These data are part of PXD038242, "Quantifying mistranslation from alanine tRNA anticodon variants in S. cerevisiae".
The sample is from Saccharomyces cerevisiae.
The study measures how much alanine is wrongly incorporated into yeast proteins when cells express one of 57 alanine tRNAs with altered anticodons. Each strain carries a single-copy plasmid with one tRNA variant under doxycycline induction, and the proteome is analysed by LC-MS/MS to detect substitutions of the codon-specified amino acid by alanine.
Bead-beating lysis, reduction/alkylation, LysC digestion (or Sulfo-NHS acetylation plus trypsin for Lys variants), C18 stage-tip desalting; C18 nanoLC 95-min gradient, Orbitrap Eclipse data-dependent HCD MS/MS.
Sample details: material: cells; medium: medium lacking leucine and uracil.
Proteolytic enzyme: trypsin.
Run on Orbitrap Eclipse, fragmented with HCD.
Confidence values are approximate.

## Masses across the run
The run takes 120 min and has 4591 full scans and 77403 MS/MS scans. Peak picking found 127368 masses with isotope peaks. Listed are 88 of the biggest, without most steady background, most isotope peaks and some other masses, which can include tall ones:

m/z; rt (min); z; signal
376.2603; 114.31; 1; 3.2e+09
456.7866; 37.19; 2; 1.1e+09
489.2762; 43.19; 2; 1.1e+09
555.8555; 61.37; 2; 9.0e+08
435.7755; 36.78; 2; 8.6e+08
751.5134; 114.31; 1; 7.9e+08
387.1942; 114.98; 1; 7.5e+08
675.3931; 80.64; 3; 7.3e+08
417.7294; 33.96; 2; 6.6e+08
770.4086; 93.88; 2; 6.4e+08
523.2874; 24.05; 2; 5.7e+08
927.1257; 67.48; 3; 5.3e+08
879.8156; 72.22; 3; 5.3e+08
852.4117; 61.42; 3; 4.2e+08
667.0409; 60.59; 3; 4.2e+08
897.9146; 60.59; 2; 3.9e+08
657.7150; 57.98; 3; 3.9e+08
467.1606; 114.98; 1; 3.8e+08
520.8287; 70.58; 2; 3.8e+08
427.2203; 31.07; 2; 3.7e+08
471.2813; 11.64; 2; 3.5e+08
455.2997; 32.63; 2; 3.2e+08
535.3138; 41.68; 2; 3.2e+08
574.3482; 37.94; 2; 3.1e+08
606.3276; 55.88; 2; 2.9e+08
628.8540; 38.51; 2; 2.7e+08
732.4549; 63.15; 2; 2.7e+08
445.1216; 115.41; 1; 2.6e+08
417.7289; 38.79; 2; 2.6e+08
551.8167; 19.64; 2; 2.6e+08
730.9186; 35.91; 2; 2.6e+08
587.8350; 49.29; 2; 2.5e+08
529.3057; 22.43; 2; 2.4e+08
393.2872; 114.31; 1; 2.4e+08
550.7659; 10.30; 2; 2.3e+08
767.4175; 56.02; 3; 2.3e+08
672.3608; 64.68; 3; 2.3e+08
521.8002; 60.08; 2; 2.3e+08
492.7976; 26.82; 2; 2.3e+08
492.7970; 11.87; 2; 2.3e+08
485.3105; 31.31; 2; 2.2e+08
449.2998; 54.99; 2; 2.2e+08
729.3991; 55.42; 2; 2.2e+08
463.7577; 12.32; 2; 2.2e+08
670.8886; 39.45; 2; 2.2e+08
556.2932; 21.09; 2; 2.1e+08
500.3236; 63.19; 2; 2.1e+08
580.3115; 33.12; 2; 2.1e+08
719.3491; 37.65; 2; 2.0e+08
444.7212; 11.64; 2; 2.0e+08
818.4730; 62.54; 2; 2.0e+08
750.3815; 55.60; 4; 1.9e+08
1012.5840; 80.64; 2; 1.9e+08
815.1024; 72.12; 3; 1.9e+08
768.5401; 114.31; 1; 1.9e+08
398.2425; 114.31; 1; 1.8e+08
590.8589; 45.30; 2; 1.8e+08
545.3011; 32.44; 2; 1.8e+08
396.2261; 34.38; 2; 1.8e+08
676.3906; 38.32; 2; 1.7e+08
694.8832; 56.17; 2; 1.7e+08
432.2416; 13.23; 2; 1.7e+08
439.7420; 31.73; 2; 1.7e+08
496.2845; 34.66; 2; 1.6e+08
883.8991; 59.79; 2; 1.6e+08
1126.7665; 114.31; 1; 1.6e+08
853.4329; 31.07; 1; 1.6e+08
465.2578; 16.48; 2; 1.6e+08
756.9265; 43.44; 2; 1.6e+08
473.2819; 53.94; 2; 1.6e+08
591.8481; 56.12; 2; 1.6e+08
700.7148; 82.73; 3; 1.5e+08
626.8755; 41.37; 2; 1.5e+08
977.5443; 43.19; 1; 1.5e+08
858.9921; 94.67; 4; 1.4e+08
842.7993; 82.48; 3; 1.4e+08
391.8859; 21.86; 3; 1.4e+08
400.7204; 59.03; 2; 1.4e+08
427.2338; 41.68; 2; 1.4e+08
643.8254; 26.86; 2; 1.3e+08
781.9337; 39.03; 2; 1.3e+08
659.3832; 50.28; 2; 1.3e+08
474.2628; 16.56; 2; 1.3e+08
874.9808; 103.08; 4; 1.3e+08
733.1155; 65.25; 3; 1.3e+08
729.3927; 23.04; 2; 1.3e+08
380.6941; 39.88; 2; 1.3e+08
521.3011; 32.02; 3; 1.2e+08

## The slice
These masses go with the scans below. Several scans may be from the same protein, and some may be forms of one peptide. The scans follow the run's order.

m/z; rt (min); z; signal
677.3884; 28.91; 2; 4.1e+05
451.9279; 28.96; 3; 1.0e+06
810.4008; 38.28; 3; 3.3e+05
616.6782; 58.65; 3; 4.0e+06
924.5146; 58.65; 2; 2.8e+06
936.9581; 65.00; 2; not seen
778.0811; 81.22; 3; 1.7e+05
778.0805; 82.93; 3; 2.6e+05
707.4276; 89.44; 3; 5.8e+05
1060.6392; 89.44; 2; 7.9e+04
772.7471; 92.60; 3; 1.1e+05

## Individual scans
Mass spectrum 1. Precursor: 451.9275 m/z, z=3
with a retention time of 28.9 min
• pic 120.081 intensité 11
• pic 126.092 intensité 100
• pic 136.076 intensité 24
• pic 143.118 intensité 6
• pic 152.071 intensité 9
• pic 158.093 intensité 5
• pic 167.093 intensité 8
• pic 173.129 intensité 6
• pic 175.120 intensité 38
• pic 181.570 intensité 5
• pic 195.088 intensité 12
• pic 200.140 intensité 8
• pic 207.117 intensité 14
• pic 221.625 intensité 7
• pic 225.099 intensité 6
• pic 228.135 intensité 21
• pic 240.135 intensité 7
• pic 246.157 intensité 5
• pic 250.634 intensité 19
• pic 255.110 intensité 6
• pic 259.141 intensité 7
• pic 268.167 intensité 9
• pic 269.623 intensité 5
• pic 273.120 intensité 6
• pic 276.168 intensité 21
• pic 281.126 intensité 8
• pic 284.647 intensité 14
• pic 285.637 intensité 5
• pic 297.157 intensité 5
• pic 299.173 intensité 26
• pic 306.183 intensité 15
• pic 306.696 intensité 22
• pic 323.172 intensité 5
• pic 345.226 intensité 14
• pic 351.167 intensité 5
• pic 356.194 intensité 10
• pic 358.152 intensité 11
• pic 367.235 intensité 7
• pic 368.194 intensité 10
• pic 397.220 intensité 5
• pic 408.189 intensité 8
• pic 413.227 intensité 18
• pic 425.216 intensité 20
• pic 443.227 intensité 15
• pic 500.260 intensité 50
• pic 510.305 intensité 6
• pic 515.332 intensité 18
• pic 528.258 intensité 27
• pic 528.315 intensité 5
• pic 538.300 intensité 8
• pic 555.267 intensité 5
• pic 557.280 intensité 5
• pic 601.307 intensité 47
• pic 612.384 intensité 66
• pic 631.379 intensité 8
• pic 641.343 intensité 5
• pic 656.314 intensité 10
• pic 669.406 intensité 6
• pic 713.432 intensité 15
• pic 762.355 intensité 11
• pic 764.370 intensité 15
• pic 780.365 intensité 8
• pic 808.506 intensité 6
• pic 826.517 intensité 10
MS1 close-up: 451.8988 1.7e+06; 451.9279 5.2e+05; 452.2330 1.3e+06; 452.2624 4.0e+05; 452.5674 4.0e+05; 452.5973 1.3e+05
What it could be:
  K(ac)YGHLTPK(ac)VAR - fairly confident, 90%
Protein: CTP-dependent diacylglycerol kinase 1 (DGK1, Q12382)
Explained peaks: [(175.120, "y(1)"), (246.157, "y(2)"), (345.226, "y(3)"), (515.332, "y(4)"), (612.384, "y(5)"), (306.696, "y(5) 2+"), (713.432, "y(6)"), (826.517, "y(7)"), (528.258, "b(4)"), (641.343, "b(5)"), (158.093, "y(1)-NH3"), (808.506, "y(7)-H2O"), (143.118, "a(1)"), (306.183, "a(2)"), (500.260, "a(4)"), (358.152, "int YGH"), (367.235, "int PK(ac)V"), (126.092, "immonium K(ac)-NH3"), (136.076, "immonium Y")]

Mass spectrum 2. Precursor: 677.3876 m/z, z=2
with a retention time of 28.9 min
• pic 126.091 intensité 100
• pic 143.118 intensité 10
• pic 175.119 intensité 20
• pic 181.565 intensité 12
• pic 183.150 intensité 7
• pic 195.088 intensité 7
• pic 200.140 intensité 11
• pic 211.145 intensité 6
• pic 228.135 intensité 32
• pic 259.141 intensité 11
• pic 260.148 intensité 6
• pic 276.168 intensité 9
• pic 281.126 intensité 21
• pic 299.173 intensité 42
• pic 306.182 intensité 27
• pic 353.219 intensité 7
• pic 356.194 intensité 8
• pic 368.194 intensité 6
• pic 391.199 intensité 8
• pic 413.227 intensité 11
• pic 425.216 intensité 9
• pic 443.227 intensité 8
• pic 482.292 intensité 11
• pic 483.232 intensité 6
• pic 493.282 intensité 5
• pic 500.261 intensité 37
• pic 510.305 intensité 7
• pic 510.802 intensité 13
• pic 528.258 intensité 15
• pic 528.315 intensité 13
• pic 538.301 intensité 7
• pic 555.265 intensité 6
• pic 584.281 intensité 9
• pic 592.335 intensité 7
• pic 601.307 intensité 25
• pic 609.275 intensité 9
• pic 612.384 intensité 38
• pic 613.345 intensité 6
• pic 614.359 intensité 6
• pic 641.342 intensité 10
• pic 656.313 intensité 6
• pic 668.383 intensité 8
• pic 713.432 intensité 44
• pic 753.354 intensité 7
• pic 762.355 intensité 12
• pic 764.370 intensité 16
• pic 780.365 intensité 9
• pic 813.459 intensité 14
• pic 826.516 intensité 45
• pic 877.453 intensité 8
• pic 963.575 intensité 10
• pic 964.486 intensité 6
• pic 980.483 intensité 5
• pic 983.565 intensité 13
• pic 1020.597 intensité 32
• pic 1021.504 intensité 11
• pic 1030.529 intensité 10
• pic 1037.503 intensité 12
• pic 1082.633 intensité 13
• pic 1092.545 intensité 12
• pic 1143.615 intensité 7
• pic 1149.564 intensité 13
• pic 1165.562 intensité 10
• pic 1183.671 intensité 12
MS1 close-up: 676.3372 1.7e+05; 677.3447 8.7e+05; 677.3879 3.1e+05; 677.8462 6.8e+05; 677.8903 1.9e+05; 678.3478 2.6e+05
The same neutral mass as scan 1, in a different charge state and at about the same time. Shared peaks include scan 1's b(4), b(5), y(1), y(5), y(6) and y(7).
What it could be:
  K(ac)YGHLTPK(ac)VAR - fairly confident, 90%
Protein: CTP-dependent diacylglycerol kinase 1 (DGK1, Q12382)
Explained peaks: [(175.119, "y(1)"), (612.384, "y(5)"), (713.432, "y(6)"), (826.516, "y(7)"), (963.575, "y(8)"), (482.292, "y(8) 2+"), (1020.597, "y(9)"), (510.802, "y(9) 2+"), (1183.671, "y(10)"), (592.335, "y(10) 2+"), (391.199, "b(3)"), (528.258, "b(4)"), (641.342, "b(5)"), (143.118, "a(1)"), (306.182, "a(2)"), (500.261, "a(4)"), (613.345, "a(5)"), (668.383, "parent-H2O 2+"), (126.091, "immonium K(ac)-NH3")]

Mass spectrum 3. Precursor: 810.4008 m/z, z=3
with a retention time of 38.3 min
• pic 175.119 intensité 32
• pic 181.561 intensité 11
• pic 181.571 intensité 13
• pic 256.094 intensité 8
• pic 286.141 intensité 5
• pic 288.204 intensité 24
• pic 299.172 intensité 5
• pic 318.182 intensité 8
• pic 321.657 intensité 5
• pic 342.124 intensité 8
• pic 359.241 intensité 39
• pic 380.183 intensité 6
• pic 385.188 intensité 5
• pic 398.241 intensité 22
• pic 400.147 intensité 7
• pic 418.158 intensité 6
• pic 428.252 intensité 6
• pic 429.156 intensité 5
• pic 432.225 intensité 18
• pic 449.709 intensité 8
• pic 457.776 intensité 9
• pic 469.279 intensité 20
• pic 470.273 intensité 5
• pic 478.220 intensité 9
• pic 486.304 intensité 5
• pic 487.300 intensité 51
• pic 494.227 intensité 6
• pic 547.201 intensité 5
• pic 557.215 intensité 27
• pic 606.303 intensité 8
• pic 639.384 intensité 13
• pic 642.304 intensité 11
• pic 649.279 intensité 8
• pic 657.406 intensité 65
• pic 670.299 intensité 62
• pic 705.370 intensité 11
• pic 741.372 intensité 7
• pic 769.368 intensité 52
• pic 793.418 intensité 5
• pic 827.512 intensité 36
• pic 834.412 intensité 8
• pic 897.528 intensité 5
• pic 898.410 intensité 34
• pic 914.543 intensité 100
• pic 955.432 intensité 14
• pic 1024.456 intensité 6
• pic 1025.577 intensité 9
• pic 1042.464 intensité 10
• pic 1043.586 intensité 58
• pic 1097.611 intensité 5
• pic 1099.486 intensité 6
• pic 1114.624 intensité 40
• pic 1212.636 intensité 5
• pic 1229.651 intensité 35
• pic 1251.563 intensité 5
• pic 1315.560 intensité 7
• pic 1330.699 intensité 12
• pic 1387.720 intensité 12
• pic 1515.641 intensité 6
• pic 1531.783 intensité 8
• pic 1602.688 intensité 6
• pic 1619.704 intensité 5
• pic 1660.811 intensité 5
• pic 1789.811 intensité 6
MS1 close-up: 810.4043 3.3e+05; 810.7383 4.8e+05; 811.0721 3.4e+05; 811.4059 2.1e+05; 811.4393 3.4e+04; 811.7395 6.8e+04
What it could be:
  M(ox)GHSGAIVEGSGTDAESK(ac)K(ac)QALR - fairly confident, 85%
  MGH(ox)SGAIVEGSGTDAESK(ac)K(ac)QALR - doubtful, 5%
Too few site-determining ions to place the modification firmly.
Protein: Succinate--CoA ligase [ADP-forming] subunit alpha, mitochondrial (LSC1, P53598)
Explained peaks (top candidate): [(175.119, "y(1)"), (288.204, "y(2)"), (359.241, "y(3)"), (487.300, "y(4)"), (657.406, "y(5)"), (827.512, "y(6)"), (914.543, "y(7)"), (457.776, "y(7) 2+"), (1043.586, "y(8)"), (1114.624, "y(9)"), (1229.651, "y(10)"), (1330.699, "y(11)"), (1387.720, "y(12)"), (1531.783, "y(14)"), (1660.811, "y(15)"), (342.124, "b(3)"), (429.156, "b(4)"), (557.215, "b(6)"), (670.299, "b(7)"), (769.368, "b(8)"), (385.188, "b(8) 2+"), (898.410, "b(9)"), (449.709, "b(9) 2+"), (955.432, "b(10)"), (478.220, "b(10) 2+"), (1042.464, "b(11)"), (1099.486, "b(12)"), (1315.560, "b(14)"), (1515.641, "b(16)"), (1602.688, "b(17)"), (470.273, "y(4)-NH3"), (1025.577, "y(8)-H2O"), (1212.636, "y(10)-NH3"), (606.303, "b(7)-CH4SO"), (705.370, "b(8)-CH4SO"), (834.412, "b(9)-CH4SO"), (1024.456, "b(11)-H2O"), (1251.563, "b(14)-CH4SO"), (649.279, "b(14)-H2O 2+"), (642.304, "a(7)"), (741.372, "a(8)"), (286.141, "int VEG"), (299.172, "int K(ac)Q"), (428.252, "int SK(ac)K(ac)"), (469.279, "int K(ac)K(ac)Q")]

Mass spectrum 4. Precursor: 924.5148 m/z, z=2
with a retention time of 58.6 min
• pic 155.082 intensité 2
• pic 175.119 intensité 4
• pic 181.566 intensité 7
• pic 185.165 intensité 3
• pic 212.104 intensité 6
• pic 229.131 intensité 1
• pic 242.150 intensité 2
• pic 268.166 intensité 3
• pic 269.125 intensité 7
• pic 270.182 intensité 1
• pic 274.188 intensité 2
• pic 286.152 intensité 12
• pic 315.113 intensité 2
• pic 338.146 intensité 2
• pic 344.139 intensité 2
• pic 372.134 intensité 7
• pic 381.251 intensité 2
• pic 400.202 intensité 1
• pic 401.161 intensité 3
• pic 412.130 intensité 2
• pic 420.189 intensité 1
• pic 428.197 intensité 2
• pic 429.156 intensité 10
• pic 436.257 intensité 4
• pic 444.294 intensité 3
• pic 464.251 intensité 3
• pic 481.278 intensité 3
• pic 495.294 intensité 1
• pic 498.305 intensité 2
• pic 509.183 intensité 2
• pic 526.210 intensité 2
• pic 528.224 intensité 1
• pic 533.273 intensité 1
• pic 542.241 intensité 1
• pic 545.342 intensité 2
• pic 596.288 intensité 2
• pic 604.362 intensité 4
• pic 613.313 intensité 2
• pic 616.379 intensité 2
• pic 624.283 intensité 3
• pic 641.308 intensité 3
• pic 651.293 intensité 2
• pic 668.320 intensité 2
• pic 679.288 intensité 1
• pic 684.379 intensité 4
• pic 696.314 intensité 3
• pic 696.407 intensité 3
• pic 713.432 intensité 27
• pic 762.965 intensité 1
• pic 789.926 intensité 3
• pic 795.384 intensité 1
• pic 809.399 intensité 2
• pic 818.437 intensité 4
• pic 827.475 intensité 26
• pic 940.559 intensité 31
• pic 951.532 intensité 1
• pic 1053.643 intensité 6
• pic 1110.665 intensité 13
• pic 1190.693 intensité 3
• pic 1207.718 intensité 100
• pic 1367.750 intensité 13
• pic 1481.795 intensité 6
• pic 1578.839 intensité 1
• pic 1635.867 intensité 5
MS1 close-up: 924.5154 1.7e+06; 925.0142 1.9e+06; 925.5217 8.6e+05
What it could be:
  LVGPNC(cam)PGIINPATK(ac)VR - confident, 99%
Protein: Succinate--CoA ligase [ADP-forming] subunit alpha, mitochondrial (LSC1, P53598)
Explained peaks: [(175.119, "y(1)"), (274.188, "y(2)"), (444.294, "y(3)"), (545.342, "y(4)"), (616.379, "y(5)"), (713.432, "y(6)"), (827.475, "y(7)"), (940.559, "y(8)"), (1053.643, "y(9)"), (1110.665, "y(10)"), (1207.718, "y(11)"), (604.362, "y(11) 2+"), (1367.750, "y(12)"), (684.379, "y(12) 2+"), (1481.795, "y(13)"), (1578.839, "y(14)"), (789.926, "y(14) 2+"), (1635.867, "y(15)"), (818.437, "y(15) 2+"), (270.182, "b(3)"), (481.278, "b(5)"), (641.308, "b(6)"), (795.384, "b(8)"), (696.407, "y(6)-NH3"), (1190.693, "y(11)-NH3"), (464.251, "b(5)-NH3"), (624.283, "b(6)-NH3"), (185.165, "a(2)"), (613.313, "a(6)"), (155.082, "int GP"), (212.104, "int PN"), (268.166, "int PGI"), (269.125, "int GPN"), (315.113, "int C(cam)PG"), (372.134, "int PNC(cam)"), (381.251, "int PGII"), (428.197, "int C(cam)PGI"), (429.156, "int GPNC(cam)"), (495.294, "int PGIIN"), (526.210, "int PNC(cam)PG")]

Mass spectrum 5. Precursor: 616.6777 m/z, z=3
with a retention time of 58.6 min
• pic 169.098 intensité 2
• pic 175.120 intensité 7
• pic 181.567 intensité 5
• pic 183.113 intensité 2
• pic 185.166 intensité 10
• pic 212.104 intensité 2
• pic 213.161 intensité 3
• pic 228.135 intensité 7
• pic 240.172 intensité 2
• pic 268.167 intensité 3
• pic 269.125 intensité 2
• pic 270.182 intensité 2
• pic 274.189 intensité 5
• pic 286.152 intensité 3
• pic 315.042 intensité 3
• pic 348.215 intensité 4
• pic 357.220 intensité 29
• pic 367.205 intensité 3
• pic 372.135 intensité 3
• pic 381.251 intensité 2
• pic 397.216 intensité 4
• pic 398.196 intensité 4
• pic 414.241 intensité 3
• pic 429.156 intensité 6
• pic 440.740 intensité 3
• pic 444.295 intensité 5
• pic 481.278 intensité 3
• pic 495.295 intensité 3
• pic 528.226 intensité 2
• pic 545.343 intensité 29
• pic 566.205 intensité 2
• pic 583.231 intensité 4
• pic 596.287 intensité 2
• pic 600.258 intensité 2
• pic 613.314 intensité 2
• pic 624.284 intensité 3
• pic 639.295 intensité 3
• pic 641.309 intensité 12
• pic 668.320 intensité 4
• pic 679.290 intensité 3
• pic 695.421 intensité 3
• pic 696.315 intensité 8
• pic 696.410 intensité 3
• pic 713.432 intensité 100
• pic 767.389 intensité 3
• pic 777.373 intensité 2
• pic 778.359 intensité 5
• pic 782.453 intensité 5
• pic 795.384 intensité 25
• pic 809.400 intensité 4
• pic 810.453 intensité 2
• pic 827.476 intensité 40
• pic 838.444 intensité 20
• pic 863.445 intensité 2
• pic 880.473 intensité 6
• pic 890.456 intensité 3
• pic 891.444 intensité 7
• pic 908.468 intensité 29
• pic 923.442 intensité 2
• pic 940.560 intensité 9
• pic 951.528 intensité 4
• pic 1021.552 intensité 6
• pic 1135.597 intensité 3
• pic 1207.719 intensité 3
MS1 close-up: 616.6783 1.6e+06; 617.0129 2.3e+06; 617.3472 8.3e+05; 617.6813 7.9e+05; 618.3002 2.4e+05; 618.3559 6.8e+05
Same neutral mass as scan 4, in a different charge state and at about the same time. The peaks in common include that scan's y(1), y(2), y(3), y(4), y(6), y(7), y(8) and y(11).
What it could be:
  LVGPNC(cam)PGIINPATK(ac)VR - confident, 99%
Protein: Succinate--CoA ligase [ADP-forming] subunit alpha, mitochondrial (LSC1, P53598)
Explained peaks: [(175.120, "y(1)"), (274.189, "y(2)"), (444.295, "y(3)"), (545.343, "y(4)"), (713.432, "y(6)"), (357.220, "y(6) 2+"), (827.476, "y(7)"), (414.241, "y(7) 2+"), (940.560, "y(8)"), (1207.719, "y(11)"), (213.161, "b(2)"), (270.182, "b(3)"), (481.278, "b(5)"), (641.309, "b(6)"), (795.384, "b(8)"), (908.468, "b(9)"), (1021.552, "b(10)"), (1135.597, "b(11)"), (695.421, "y(6)-H2O"), (696.410, "y(6)-NH3"), (348.215, "y(6)-H2O 2+"), (810.453, "y(7)-NH3"), (624.284, "b(6)-NH3"), (777.373, "b(8)-H2O"), (778.359, "b(8)-NH3"), (890.456, "b(9)-H2O"), (891.444, "b(9)-NH3"), (185.166, "a(2)"), (613.314, "a(6)"), (767.389, "a(8)"), (880.473, "a(9)"), (169.098, "int PA"), (212.104, "int PN"), (228.135, "int IN"), (268.167, "int PGI"), (269.125, "int GPN"), (372.135, "int PNC(cam)"), (381.251, "int PGII"), (429.156, "int GPNC(cam)"), (495.295, "int PGIIN"), (639.295, "int PNC(cam)PGI")]

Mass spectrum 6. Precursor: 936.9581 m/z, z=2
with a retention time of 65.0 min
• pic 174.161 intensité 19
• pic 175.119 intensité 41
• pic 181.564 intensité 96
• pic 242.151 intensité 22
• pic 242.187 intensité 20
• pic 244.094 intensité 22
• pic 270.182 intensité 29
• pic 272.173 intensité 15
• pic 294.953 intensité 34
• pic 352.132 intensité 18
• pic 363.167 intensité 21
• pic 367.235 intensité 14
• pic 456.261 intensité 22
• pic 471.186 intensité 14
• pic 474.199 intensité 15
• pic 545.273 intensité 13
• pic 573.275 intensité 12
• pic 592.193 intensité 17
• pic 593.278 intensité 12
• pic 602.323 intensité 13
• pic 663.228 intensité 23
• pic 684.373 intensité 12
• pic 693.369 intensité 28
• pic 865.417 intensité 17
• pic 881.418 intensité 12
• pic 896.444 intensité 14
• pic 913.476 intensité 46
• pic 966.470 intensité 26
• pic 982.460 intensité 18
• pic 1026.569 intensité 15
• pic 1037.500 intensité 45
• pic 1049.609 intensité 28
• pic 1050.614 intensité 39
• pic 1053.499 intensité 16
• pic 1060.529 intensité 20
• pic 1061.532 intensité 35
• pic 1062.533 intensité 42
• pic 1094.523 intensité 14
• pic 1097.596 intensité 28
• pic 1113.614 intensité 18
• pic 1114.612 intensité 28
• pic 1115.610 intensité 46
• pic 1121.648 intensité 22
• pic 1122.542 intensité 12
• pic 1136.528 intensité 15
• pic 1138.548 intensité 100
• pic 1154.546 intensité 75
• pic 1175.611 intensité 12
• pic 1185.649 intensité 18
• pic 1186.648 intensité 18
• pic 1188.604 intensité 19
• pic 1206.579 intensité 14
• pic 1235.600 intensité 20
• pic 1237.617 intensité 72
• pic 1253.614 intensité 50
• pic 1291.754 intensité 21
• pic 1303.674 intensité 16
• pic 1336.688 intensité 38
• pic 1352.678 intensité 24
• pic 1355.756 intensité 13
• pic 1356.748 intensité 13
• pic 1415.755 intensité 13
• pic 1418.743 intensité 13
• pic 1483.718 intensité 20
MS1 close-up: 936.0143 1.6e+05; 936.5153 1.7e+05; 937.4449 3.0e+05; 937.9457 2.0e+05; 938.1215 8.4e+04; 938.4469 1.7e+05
What it could be:
  (ac)-M(ox)GTEDAIALPNSTLEPR - fairly confident, 85%
Protein: CTP-dependent diacylglycerol kinase 1 (DGK1, Q12382)
Explained peaks: [(175.119, "y(1)"), (272.173, "y(2)"), (913.476, "y(8)"), (1026.569, "y(9)"), (1097.596, "y(10)"), (592.193, "b(5)"), (663.228, "b(6)"), (684.373, "y(6)-H2O"), (896.444, "y(8)-NH3")]

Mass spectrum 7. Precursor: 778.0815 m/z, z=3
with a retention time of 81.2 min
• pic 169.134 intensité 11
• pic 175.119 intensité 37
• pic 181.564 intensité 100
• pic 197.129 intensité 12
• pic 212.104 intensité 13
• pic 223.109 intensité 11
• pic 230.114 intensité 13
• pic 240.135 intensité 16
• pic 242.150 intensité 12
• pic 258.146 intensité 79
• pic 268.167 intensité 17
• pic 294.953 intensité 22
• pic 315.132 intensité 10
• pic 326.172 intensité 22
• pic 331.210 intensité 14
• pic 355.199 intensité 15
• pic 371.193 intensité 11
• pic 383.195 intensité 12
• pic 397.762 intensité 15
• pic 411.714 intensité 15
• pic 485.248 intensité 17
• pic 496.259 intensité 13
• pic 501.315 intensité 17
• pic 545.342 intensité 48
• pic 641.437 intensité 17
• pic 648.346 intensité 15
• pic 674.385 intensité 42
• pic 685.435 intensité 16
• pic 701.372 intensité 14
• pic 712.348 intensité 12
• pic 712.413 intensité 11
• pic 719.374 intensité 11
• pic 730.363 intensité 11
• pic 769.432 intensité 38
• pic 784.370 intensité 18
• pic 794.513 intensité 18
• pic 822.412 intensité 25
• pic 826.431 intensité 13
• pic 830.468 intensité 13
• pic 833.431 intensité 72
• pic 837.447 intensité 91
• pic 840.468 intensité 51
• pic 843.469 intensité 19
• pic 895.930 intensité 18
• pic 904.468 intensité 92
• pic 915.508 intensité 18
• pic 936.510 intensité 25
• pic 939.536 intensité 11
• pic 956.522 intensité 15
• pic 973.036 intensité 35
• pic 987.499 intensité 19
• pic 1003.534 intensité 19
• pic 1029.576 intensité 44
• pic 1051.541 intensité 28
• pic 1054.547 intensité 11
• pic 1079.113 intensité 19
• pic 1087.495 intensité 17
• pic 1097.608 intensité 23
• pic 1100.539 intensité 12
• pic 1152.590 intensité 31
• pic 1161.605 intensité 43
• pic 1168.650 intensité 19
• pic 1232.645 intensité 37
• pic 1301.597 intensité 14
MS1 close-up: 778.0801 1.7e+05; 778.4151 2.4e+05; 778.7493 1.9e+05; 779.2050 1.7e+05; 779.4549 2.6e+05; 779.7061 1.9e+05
What it could be:
  SK(ac)PMPVASFIAGTVAGQM(ox)K(ac)GVR - fairly confident, 90%
Protein: Succinate--CoA ligase [ADP-forming] subunit alpha, mitochondrial (LSC1, P53598)
Explained peaks: [(175.119, "y(1)"), (331.210, "y(3)"), (501.315, "y(4)"), (648.346, "y(5)"), (833.431, "y(7)"), (904.468, "y(8)"), (1003.534, "y(9)"), (1161.605, "y(11)"), (1232.645, "y(12)"), (258.146, "b(2)"), (355.199, "b(3)"), (987.499, "b(9)"), (712.413, "y(6)-CH4SO"), (769.432, "y(7)-CH4SO"), (840.468, "y(8)-CH4SO"), (939.536, "y(9)-CH4SO"), (1097.608, "y(11)-CH4SO"), (1168.650, "y(12)-CH4SO"), (240.135, "b(2)-H2O"), (822.412, "b(8)-H2O"), (411.714, "b(8)-H2O 2+"), (485.248, "b(9)-H2O 2+"), (212.104, "int AGT-H2O"), (230.114, "int AGT"), (242.150, "int IAG"), (268.167, "int PVA"), (496.259, "int K(ac)PMP")]

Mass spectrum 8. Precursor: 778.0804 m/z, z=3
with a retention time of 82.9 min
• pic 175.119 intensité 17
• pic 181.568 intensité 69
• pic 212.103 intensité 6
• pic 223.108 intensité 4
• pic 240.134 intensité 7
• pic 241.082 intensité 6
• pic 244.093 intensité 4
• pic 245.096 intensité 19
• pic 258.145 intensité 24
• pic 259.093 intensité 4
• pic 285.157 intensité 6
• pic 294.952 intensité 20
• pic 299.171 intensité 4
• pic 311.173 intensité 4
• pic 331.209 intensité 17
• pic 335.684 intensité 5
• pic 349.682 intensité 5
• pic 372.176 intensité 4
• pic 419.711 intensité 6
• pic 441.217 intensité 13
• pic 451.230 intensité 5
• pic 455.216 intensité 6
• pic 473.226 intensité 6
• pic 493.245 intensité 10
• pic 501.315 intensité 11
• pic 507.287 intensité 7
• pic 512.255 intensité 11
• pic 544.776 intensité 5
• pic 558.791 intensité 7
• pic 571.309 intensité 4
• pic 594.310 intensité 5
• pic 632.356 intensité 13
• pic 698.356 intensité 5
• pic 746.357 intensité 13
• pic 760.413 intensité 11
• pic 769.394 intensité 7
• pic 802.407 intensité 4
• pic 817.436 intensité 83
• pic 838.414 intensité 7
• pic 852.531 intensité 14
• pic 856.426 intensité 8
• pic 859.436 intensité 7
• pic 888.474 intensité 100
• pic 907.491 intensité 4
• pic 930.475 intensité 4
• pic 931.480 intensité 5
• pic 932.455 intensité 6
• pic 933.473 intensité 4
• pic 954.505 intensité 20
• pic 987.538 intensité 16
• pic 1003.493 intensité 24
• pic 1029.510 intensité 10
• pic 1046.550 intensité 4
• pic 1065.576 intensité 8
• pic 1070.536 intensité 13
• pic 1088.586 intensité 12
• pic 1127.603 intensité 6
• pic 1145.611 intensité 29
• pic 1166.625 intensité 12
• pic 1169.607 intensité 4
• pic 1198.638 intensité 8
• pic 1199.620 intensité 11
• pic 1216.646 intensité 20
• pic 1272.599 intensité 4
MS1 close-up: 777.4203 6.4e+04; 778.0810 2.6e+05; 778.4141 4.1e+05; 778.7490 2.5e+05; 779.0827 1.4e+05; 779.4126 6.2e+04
The same precursor as scan 7, but 2 min later. A modification may sit on another residue here, which would move the fragments between the two sites. Recurring here: scan 7's b(2), y(1), y(3) and y(4).
What it could be:
  SK(ac)PM(ox)PVASFIAGTVAGQMK(ac)GVR - leaning, 80%
Protein: Succinate--CoA ligase [ADP-forming] subunit alpha, mitochondrial (LSC1, P53598), if the peptide is right
Explained peaks: [(175.119, "y(1)"), (331.209, "y(3)"), (501.315, "y(4)"), (632.356, "y(5)"), (760.413, "y(6)"), (817.436, "y(7)"), (888.474, "y(8)"), (987.538, "y(9)"), (1088.586, "y(10)"), (1145.611, "y(11)"), (1216.646, "y(12)"), (258.145, "b(2)"), (698.356, "b(6)"), (349.682, "b(6) 2+"), (769.394, "b(7)"), (856.426, "b(8)"), (1003.493, "b(9)"), (558.791, "b(10) 2+"), (594.310, "b(11) 2+"), (1127.603, "y(11)-H2O"), (1198.638, "y(12)-H2O"), (1199.620, "y(12)-NH3"), (907.491, "y(18)-NH3 2+"), (240.134, "b(2)-H2O"), (838.414, "b(8)-H2O"), (419.711, "b(8)-H2O 2+"), (493.245, "b(9)-H2O 2+"), (1169.607, "b(11)-H2O"), (245.096, "int PM(ox)"), (441.217, "int PM(ox)PV"), (512.255, "int K(ac)PM(ox)P")]

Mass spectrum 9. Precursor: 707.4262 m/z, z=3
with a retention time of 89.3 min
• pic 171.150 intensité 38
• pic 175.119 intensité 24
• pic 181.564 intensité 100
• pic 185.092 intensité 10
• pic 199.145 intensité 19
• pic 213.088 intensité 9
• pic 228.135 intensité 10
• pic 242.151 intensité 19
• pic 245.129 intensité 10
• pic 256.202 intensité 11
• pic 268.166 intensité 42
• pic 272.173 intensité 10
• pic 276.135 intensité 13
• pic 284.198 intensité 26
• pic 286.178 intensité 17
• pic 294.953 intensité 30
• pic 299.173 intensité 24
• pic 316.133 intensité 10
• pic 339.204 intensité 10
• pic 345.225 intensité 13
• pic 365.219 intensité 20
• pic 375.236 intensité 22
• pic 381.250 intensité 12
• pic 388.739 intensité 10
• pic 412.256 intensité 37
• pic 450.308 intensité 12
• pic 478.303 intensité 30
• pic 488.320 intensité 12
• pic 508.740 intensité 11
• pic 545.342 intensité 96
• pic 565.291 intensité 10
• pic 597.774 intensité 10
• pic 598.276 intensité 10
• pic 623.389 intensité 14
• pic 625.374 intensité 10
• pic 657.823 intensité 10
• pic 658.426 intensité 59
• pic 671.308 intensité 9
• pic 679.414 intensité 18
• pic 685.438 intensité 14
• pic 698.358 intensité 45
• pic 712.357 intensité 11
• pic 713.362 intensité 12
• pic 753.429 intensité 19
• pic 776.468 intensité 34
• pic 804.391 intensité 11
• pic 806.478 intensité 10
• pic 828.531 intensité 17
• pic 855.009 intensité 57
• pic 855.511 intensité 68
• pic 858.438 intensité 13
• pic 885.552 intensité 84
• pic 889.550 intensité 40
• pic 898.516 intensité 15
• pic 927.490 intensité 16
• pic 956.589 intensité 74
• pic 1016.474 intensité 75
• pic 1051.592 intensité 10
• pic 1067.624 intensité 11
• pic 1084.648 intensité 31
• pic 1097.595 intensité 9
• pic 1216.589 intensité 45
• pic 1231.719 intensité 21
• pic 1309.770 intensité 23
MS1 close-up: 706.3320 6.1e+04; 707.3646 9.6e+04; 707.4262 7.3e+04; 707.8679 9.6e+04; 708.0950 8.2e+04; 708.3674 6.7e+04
What it could be:
  IGIQPPK(ac)IFQAGK(ac)IGIISR - fairly confident, 90%
Protein: Succinate--CoA ligase [ADP-forming] subunit alpha, mitochondrial (LSC1, P53598)
Explained peaks: [(175.119, "y(1)"), (375.236, "y(3)"), (488.320, "y(4)"), (545.342, "y(5)"), (658.426, "y(6)"), (828.531, "y(7)"), (885.552, "y(8)"), (956.589, "y(9)"), (1084.648, "y(10)"), (1231.719, "y(11)"), (806.478, "y(14) 2+"), (855.009, "y(15) 2+"), (284.198, "b(3)"), (412.256, "b(4)"), (776.468, "b(7)"), (388.739, "b(7) 2+"), (889.550, "b(8)"), (1067.624, "y(10)-NH3"), (256.202, "a(3)"), (228.135, "int GK(ac)"), (242.151, "int IQ"), (268.166, "int PK(ac)"), (276.135, "int FQ"), (299.173, "int GIQ"), (339.204, "int IQP"), (365.219, "int PPK(ac)"), (381.250, "int PK(ac)I"), (478.303, "int PPK(ac)I"), (625.374, "int PPK(ac)IF"), (753.429, "int PPK(ac)IFQ"), (855.511, "y(15) 2+ iso1")]

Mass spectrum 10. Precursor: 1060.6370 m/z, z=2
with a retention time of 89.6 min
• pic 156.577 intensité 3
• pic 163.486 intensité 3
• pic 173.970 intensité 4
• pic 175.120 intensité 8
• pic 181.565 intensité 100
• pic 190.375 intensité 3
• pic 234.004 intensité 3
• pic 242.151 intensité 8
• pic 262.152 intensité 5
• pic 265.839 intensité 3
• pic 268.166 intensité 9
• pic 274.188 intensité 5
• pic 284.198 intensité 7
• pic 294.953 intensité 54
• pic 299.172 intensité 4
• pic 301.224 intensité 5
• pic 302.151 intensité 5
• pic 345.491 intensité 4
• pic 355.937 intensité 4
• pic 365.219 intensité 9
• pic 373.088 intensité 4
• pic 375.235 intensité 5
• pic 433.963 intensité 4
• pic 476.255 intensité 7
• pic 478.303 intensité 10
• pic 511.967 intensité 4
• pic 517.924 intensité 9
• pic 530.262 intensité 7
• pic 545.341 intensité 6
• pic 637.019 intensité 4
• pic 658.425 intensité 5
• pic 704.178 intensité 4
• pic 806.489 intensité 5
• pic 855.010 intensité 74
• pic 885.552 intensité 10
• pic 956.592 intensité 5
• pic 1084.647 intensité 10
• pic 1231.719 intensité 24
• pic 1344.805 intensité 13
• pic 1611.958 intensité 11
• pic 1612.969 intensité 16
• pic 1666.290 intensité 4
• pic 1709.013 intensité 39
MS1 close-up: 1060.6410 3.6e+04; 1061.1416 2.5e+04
The same neutral mass as scan 9, at another charge and at about the same time. Shared peaks include scan 9's y(5), y(6), y(8), y(9), y(10), y(11), y(14) 2+ and y(15) 2+.
What it could be:
  IGIQPPK(ac)IFQAGK(ac)IGIISR - fairly confident, 90%
Protein: Succinate--CoA ligase [ADP-forming] subunit alpha, mitochondrial (LSC1, P53598)
Explained peaks: [(175.120, "y(1)"), (262.152, "y(2)"), (375.235, "y(3)"), (545.341, "y(5)"), (658.425, "y(6)"), (885.552, "y(8)"), (956.592, "y(9)"), (1084.647, "y(10)"), (1231.719, "y(11)"), (1344.805, "y(12)"), (1611.958, "y(14)"), (806.489, "y(14) 2+"), (1709.013, "y(15)"), (855.010, "y(15) 2+"), (284.198, "b(3)"), (242.151, "int IQ"), (268.166, "int PK(ac)"), (299.172, "int GIQ"), (365.219, "int PPK(ac)"), (478.303, "int PPK(ac)I"), (1612.969, "y(14) iso1")]

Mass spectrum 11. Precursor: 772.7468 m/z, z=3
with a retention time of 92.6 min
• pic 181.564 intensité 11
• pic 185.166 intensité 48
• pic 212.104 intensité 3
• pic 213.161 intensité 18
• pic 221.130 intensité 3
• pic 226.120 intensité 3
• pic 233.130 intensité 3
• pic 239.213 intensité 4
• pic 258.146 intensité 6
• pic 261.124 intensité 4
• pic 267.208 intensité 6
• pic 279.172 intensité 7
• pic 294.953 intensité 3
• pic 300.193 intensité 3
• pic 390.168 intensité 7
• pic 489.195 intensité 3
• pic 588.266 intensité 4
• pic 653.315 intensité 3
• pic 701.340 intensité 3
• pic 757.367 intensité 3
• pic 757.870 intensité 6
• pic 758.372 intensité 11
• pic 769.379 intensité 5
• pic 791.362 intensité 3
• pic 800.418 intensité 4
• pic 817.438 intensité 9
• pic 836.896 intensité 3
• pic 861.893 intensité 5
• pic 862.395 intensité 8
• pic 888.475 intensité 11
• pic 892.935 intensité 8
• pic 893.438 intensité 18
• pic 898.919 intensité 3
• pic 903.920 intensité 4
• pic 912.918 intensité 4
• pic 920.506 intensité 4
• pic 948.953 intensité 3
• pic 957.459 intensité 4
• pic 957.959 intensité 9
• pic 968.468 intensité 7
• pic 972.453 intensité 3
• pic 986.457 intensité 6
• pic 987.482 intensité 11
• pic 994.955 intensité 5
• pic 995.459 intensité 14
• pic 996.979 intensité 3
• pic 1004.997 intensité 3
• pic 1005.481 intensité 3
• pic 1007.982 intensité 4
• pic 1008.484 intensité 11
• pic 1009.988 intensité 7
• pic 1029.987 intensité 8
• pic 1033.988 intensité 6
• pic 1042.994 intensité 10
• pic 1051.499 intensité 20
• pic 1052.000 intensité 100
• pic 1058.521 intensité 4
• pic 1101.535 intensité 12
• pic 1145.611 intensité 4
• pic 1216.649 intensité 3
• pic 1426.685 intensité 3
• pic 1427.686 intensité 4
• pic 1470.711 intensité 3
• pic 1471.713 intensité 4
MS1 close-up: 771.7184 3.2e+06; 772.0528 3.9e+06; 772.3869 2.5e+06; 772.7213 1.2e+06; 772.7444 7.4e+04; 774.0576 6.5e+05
What it could be:
  SK(ac)PMPVASFIAGTVAGQMK(ac)GVR - doubtful, 35%
Protein: Succinate--CoA ligase [ADP-forming] subunit alpha, mitochondrial (LSC1, P53598), if the peptide is right
Explained peaks: [(817.438, "y(7)"), (888.475, "y(8)"), (1145.611, "y(11)"), (1216.649, "y(12)"), (258.146, "b(2)"), (800.418, "y(7)-NH3")]

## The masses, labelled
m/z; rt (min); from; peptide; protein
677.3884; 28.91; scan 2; K(ac)YGHLTPK(ac)VAR; DGK1
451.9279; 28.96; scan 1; K(ac)YGHLTPK(ac)VAR; DGK1
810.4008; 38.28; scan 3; M(ox)GHSGAIVEGSGTDAESK(ac)K(ac)QALR (site uncertain); LSC1
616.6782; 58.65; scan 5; LVGPNC(cam)PGIINPATK(ac)VR; LSC1
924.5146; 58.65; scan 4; LVGPNC(cam)PGIINPATK(ac)VR; LSC1
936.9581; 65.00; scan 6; (ac)-M(ox)GTEDAIALPNSTLEPR; DGK1
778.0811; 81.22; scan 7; SK(ac)PMPVASFIAGTVAGQM(ox)K(ac)GVR; LSC1
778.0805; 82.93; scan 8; SK(ac)PM(ox)PVASFIAGTVAGQMK(ac)GVR (uncertain); LSC1, if the peptide is right
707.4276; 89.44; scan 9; IGIQPPK(ac)IFQAGK(ac)IGIISR; LSC1
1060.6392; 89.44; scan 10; IGIQPPK(ac)IFQAGK(ac)IGIISR; LSC1
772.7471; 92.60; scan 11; SK(ac)PMPVASFIAGTVAGQMK(ac)GVR (only a guess); LSC1, if the peptide is right

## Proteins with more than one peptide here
- Scans 1, 2 and 6: 2 peptides of CTP-dependent diacylglycerol kinase 1 (DGK1, Q12382). These scans cover residues 1-17 and 186-196 of its 290 residues.
- Scans 3, 4, 5, 7, 9 and 10: 4 peptides of Succinate--CoA ligase [ADP-forming] subunit alpha, mitochondrial (LSC1, P53598). These scans cover residues 148-183 and 260-304 of its 329 residues. Scans 8 and 11 may belong here too.